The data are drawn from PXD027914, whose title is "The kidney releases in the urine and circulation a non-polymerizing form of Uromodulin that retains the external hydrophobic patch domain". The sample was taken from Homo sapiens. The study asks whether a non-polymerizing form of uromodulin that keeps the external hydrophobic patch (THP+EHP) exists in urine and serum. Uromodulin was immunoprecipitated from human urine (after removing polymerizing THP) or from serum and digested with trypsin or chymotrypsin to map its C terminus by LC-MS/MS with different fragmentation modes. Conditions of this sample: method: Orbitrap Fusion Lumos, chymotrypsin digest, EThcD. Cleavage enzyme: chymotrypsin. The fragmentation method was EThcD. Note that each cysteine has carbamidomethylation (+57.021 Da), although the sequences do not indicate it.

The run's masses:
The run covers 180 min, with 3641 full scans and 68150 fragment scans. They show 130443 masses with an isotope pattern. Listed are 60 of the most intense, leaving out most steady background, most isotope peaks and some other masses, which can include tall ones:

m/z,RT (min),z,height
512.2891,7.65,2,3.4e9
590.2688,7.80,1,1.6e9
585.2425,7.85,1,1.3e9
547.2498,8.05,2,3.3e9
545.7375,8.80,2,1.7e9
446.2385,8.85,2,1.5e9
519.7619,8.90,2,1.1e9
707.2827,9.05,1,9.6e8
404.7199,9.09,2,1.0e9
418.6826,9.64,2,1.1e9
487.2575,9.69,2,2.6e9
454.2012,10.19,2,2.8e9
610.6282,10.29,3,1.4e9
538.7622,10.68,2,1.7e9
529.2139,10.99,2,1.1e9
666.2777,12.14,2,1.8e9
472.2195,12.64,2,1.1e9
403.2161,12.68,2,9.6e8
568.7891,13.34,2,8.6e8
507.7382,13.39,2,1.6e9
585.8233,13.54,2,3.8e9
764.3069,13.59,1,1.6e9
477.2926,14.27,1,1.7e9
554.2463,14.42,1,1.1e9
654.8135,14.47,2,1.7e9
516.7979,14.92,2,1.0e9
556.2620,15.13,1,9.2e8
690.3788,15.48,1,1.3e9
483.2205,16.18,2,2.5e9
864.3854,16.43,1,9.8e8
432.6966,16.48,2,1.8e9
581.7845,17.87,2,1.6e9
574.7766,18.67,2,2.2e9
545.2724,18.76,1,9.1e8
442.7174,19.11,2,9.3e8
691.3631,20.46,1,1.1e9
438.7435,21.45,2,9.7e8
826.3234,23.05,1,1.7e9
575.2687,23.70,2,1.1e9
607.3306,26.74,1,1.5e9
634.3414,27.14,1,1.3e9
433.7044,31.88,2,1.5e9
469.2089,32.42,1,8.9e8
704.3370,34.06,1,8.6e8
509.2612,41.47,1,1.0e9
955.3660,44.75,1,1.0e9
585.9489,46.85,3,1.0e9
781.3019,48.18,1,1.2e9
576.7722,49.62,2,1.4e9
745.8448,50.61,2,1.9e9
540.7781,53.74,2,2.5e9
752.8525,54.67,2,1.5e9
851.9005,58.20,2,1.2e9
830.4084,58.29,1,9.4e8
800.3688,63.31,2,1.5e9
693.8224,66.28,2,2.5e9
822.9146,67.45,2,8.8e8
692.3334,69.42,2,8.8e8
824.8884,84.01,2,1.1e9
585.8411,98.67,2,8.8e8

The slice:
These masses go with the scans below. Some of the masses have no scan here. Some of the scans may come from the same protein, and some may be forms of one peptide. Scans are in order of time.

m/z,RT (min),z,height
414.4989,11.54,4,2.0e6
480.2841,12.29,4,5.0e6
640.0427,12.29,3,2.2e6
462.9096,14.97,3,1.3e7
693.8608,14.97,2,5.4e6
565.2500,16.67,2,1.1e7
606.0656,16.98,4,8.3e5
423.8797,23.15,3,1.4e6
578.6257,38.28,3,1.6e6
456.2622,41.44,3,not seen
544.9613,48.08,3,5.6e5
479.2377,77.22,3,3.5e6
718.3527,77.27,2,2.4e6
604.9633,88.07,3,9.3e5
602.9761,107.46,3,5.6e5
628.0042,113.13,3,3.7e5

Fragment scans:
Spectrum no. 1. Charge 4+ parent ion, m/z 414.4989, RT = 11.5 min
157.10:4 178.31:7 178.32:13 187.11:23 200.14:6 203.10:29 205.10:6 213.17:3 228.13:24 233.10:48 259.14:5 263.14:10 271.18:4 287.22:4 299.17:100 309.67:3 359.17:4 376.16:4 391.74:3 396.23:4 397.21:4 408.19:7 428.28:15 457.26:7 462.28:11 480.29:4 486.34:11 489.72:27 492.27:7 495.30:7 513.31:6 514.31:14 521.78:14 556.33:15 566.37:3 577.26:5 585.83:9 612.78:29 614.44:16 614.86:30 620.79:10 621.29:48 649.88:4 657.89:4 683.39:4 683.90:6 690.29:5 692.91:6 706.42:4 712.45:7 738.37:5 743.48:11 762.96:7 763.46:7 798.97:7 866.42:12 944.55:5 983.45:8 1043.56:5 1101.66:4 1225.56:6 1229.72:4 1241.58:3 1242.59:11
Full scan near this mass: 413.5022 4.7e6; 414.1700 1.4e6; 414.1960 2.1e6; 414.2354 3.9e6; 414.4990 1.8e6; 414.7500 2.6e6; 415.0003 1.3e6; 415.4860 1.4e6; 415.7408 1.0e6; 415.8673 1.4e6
Candidates:
#1 NIIKKESNRQRVGL (0.99)
Fragment assignments:
y10+++: 396.23
y11++: 657.89
z4: 428.28
z5: 556.33
z8++: 457.26
z9++: 521.78
z10++: 585.83
z11++: 649.88
z12++: 706.42
z13++: 762.96
b2: 228.13
c4: 486.34
c5: 614.44
c6: 743.48
c8: 944.55
c10++: 614.86
c11++: 692.91
c11+++: 462.28
c12+++: 495.30
z9+H: 1043.56
a2: 200.14
z13++ M+1: 763.46

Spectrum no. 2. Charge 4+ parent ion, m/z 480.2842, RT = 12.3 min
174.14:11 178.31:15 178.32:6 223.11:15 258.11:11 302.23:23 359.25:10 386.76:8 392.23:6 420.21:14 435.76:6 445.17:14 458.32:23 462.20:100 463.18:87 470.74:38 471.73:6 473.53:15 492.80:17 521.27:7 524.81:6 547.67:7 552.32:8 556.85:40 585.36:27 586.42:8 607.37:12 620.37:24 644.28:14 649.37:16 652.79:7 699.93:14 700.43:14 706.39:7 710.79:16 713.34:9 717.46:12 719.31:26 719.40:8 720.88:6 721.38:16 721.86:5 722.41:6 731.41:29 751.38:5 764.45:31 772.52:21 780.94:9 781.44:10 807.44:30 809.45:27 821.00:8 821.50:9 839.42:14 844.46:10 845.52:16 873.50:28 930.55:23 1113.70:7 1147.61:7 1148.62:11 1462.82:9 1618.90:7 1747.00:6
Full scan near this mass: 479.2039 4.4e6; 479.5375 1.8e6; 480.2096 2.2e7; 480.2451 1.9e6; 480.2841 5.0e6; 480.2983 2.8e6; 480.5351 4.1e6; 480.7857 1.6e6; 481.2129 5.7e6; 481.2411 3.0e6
Candidates:
#1 RKGVKSVDPKTGKEILY (0.99)
Fragment assignments:
y6: 722.41
y9++: 524.81
z3: 392.23
z4: 521.27
z5: 649.37
z6: 706.39
z7: 807.44
z10: 1147.61
z13++: 731.41
z14++: 780.94
z15++: 809.45
z16++: 873.50
b8++: 435.76
c1: 174.14
c2: 302.23
c3: 359.25
c4: 458.32
c5: 586.42
c7: 772.52
c7++: 386.76
c9++: 492.80
c10++: 556.85
c11++: 607.37
c13++: 699.93
c14++: 764.45
c15++: 821.00
c15+++: 547.67
c16+++: 585.36
z10+H: 1148.62
z13+H: 1462.82
z15+H: 1618.90
z16+H: 1747.00
c13++ M+1: 700.43
z14++ M+1: 781.44
c15++ M+1: 821.50

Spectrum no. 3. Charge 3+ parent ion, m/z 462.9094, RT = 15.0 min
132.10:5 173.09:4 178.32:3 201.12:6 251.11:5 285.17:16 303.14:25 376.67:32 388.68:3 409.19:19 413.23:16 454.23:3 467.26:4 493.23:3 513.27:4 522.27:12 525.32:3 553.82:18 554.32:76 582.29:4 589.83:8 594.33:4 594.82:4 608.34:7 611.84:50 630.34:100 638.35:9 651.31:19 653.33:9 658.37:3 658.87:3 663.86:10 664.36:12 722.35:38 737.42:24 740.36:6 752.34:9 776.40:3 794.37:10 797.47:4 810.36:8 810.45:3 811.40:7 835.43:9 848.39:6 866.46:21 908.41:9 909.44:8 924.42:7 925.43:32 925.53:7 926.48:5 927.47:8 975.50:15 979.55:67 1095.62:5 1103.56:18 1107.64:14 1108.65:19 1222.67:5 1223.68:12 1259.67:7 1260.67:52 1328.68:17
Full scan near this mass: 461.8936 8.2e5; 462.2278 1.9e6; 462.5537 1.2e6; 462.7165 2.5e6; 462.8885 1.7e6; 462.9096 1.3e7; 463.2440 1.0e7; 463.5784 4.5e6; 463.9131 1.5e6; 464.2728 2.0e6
Candidates:
#1 [-17.0265]-QRQRPAEIKDY (0.99)
Fragment assignments:
y10++: 638.35
z3: 409.19
z4: 522.27
z5: 651.31
z6: 722.35
z8: 975.50
z9: 1103.56
z10: 1259.67
z10++: 630.34
c2: 285.17
c3: 413.23
c6: 737.42
c7: 866.46
c8: 979.55
c9: 1107.64
c9++: 554.32
c10: 1222.67
c10++: 611.84
z10+H: 1260.67
c9 M+1: 1108.65

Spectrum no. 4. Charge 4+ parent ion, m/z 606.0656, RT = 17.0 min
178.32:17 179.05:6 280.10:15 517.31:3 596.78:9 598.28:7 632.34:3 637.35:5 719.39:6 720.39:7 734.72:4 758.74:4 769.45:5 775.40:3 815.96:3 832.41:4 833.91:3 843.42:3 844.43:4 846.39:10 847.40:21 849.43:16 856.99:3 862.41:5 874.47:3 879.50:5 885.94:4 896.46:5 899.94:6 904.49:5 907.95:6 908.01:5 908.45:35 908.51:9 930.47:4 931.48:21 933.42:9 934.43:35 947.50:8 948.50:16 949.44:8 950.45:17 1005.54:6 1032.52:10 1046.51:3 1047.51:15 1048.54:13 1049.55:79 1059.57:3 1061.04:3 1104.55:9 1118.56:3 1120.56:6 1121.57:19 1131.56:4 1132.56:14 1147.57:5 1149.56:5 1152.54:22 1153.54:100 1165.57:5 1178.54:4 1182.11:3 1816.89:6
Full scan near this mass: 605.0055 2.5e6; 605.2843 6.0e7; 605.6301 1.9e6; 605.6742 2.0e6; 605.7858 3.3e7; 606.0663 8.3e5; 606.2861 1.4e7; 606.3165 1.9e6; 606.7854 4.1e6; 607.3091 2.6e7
Candidates:
#1 IGNKSDLESRREVKKEEGEAF (0.90)
Fragment assignments:
y10: 1165.57
z10: 1149.56
z18++: 1061.04
c5: 517.31
c6: 632.34
c8: 874.47
c11++: 637.35
c15++: 879.50
c19+++: 734.72
y10-H2O: 1147.57

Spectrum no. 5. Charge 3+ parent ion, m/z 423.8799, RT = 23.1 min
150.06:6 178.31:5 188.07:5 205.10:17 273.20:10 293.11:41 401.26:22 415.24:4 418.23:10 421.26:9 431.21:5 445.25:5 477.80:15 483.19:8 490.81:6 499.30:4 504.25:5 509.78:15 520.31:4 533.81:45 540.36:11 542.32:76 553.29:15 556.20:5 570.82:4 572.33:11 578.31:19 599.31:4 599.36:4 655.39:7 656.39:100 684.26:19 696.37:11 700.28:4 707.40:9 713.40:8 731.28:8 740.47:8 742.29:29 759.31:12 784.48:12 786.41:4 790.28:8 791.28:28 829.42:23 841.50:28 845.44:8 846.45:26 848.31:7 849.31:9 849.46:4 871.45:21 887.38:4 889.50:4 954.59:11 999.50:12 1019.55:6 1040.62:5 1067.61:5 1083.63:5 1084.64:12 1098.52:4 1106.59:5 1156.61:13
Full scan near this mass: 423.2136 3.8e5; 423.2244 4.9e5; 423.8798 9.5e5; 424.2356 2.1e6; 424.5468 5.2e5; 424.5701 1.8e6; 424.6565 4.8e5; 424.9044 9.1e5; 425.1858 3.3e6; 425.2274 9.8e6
Candidates:
#1 VGLPRDHPESY (0.90)
Fragment assignments:
z6: 731.28
z7: 887.38
c5: 540.36
c6: 655.39
c8: 889.50
c8++: 445.25
c9++: 509.78
c10++: 553.29
z9+H: 1098.52

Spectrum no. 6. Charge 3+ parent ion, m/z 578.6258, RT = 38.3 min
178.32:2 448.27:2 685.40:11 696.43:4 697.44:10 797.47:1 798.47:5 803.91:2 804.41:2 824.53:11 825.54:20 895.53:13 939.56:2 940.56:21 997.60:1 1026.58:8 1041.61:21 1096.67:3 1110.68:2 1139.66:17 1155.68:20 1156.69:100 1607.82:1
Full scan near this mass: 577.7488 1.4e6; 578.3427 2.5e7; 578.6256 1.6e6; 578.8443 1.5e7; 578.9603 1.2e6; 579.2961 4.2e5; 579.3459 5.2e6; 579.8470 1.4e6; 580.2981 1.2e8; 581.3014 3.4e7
Candidates:
#1 [-17.0265]-QRQRPAEIKDYSPY (0.60)
Fragment assignments:
z13++: 803.91
z13+H: 1607.82
z13++ M+1: 804.41

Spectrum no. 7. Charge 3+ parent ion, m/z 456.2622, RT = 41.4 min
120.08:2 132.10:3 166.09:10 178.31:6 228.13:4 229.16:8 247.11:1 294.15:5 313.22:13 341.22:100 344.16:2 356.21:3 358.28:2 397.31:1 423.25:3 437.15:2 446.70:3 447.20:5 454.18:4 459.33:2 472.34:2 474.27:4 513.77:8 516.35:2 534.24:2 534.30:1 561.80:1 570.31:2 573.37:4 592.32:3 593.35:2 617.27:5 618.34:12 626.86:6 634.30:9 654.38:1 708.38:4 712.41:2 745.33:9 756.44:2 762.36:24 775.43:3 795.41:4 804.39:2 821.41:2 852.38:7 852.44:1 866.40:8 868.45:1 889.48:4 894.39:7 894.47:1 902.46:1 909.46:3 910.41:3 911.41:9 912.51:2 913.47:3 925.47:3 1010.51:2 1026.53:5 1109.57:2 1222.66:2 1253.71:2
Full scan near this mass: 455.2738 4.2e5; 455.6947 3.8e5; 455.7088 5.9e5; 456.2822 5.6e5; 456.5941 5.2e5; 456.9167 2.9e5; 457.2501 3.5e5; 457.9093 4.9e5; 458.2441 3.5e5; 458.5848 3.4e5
Candidates:
#1 KIVTGGSDNHLIL (0.99)
Fragment assignments:
y1: 132.10
y8: 868.45
y9: 925.47
y10: 1026.53
y10++: 513.77
z5: 593.35
z6: 708.38
z7: 795.41
z8: 852.44
z9: 909.46
z10: 1010.51
z11: 1109.57
z12: 1222.66
b11++: 561.80
b12++: 618.34
c3: 358.28
c4: 459.33
c5: 516.35
c6: 573.37
c8: 775.43
c9: 889.48
c11++: 570.31
c12++: 626.86

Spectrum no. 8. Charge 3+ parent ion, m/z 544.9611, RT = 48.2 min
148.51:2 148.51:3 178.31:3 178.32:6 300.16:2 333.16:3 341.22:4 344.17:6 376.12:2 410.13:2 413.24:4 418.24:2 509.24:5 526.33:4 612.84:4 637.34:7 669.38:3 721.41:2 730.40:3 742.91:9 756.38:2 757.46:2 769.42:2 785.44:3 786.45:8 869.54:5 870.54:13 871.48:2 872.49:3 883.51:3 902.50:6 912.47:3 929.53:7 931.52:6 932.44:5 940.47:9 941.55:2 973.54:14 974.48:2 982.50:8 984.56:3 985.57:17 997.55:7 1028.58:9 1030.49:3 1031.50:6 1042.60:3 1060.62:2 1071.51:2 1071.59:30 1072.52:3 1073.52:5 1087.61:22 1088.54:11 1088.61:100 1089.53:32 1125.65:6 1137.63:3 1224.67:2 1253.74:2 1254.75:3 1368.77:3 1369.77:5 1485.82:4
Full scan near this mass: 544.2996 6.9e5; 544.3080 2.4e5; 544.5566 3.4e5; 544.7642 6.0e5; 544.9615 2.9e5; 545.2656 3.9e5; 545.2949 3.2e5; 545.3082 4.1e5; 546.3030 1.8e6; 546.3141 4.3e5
Candidates:
#1 M[+15.9949]TDKKKISATSIFF (0.90)
Fragment assignments:
z9: 997.55
z10: 1125.65
z11: 1253.74
z12: 1368.77
c4: 509.24
c5: 637.34
c10: 1137.63
c11: 1224.67
c11++: 612.84
c12++: 669.38
c13++: 742.91
z11+H: 1254.75
z12+H: 1369.77

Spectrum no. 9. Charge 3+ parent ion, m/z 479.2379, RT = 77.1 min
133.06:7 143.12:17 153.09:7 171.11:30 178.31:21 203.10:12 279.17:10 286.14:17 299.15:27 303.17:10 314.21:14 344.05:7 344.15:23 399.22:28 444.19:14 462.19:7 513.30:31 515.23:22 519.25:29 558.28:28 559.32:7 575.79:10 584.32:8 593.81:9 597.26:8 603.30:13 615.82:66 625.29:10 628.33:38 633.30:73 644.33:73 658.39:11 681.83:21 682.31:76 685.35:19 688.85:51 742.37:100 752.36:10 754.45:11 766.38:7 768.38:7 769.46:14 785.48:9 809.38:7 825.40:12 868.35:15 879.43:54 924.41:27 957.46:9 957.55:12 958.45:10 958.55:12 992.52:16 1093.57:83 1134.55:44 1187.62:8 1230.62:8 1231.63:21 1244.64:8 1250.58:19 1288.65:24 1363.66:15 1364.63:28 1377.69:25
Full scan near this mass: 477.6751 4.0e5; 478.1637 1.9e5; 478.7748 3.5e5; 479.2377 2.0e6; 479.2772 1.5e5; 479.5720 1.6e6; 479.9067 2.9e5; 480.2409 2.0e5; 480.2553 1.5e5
Candidates:
#1 GLDLPDGGHLTHGF (0.99)
Fragment assignments:
y7: 768.38
y8: 825.40
y10++: 519.25
y11++: 575.79
y12++: 633.30
z3: 344.15
z5: 558.28
z7: 752.36
z8: 809.38
z9: 924.41
z11: 1134.55
z12++: 625.29
z13++: 681.83
b2: 171.11
b3: 286.14
b4: 399.22
c3: 303.17
c5: 513.30
c6: 628.33
c7: 685.35
c8: 742.37
c9: 879.43
c10: 992.52
c11: 1093.57
c12: 1230.62
c12++: 615.82
c13++: 644.33
z12+H: 1250.58
z13+H: 1363.66
a2: 143.12

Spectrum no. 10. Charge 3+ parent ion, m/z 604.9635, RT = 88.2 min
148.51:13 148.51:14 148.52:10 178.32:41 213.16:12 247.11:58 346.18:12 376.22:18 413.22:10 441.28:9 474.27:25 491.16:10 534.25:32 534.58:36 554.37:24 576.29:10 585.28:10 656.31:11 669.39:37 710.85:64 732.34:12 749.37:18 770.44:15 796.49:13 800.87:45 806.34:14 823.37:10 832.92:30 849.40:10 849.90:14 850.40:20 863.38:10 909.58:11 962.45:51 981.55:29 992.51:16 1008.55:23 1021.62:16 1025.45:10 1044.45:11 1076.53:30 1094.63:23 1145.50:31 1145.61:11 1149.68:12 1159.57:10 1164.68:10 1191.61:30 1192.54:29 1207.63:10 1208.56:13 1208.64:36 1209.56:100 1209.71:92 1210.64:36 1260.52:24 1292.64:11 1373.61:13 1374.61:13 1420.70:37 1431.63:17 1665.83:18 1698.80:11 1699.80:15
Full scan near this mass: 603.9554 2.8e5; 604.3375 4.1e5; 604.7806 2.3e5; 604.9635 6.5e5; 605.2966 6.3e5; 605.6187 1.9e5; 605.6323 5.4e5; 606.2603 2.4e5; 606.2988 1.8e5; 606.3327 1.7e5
Candidates:
#1 VLPGGIDTHTHM[+15.9949]QFPF (0.99)
Fragment assignments:
y14++: 800.87
y14+++: 534.25
z6: 806.34
z8: 1044.45
z9: 1145.50
z10: 1260.52
z11: 1373.61
z15++: 849.40
b2: 213.16
c5: 441.28
c6: 554.37
c7: 669.39
c8: 770.44
c10: 1008.55
c11: 1145.61
c12: 1292.64
c13: 1420.70
c13++: 710.85
c15++: 832.92
z11+H: 1374.61
z12+H: 1431.63
z15+H: 1698.80
y14+++ M+1: 534.58
z15++ M+1: 849.90
z15++ M+2: 850.40
z15+H M+1: 1699.80

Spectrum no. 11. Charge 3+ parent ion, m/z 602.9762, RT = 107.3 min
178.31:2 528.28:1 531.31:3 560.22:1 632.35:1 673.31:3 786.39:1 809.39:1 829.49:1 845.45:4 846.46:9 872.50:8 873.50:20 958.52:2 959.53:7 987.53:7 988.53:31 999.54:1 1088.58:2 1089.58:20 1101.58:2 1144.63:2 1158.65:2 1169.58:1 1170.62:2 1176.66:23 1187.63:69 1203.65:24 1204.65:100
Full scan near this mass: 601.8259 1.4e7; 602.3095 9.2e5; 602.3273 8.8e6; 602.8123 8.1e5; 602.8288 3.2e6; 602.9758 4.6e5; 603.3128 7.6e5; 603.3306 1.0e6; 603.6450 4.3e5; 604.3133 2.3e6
Candidates:
#1 VDLEPTVIDEVRTGTY (0.60)
Fragment assignments:
z7: 809.39
c9: 999.54

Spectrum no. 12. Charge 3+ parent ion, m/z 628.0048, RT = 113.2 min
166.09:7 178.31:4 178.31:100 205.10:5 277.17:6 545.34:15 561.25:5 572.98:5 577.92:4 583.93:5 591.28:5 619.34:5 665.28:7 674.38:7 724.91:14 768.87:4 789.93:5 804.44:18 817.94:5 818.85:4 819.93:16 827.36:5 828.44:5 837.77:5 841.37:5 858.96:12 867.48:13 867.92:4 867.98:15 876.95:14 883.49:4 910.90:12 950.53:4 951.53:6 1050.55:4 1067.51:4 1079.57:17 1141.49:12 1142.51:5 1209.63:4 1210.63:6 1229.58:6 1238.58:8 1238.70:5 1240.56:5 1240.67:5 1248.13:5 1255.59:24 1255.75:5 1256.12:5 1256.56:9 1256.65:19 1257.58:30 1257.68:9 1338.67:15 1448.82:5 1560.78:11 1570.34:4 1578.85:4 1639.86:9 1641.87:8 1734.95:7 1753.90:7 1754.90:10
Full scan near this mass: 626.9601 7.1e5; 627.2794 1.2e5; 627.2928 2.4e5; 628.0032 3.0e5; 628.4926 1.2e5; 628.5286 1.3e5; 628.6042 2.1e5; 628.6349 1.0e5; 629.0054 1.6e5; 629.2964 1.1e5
Candidates:
#1 INTAKEIYEKIQEGVF (0.99)
Fragment assignments:
y1: 166.09
z7: 804.44
z10: 1209.63
z11: 1338.67
z14++: 819.93
z15++: 876.95
b15++: 858.96
c5: 545.34
c6: 674.38
c8: 950.53
c9: 1079.57
c12: 1448.82
c12++: 724.91
c14++: 817.94
c15++: 867.48
z10+H: 1210.63
z14+H: 1639.86
z15+H: 1753.90
c15++ M+1: 867.98
z15+H M+1: 1754.90

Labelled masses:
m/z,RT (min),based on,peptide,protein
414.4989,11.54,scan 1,NIIKKESNRQRVGL,SHMT1
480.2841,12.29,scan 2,RKGVKSVDPKTGKEILY,SHMT1
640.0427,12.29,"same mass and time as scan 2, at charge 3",RKGVKSVDPKTGKEILY,SHMT1
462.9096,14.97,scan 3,[-17.0265]-QRQRPAEIKDY,"KRT14 (or a close relative), a contaminant"
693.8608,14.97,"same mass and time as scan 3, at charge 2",[-17.0265]-QRQRPAEIKDY,"KRT14 (or a close relative), a contaminant"
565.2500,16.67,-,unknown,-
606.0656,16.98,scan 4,IGNKSDLESRREVKKEEGEAF,RAB2A
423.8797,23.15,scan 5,VGLPRDHPESY,GNPDA1
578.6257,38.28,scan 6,[-17.0265]-QRQRPAEIKDYSPY (uncertain),"KRT14 (or a close relative), a contaminant, if the peptide is right"
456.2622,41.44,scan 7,KIVTGGSDNHLIL,SHMT1
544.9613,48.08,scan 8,M[+15.9949]TDKKKISATSIFF,SHMT1
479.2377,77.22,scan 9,GLDLPDGGHLTHGF,SHMT1
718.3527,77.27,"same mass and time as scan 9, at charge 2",GLDLPDGGHLTHGF,SHMT1
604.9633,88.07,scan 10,VLPGGIDTHTHM[+15.9949]QFPF,DPYS
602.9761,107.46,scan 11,VDLEPTVIDEVRTGTY (uncertain),"TUBA1A (or a close relative), if the peptide is right"
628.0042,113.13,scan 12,INTAKEIYEKIQEGVF,RAB2A

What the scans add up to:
- Scans 1, 2, 7, 8 and 9: 5 peptides of Serine hydroxymethyltransferase, cytosolic (SHMT1, P34896). These scans cover residues 35-48, 140-167, 270-286 and 348-360 of its 483 residues.
- Scans 4 and 12: 2 peptides of Ras-related protein Rab-2A (RAB2A, P61019). These scans cover residues 117-137 and 161-176 of its 212 residues.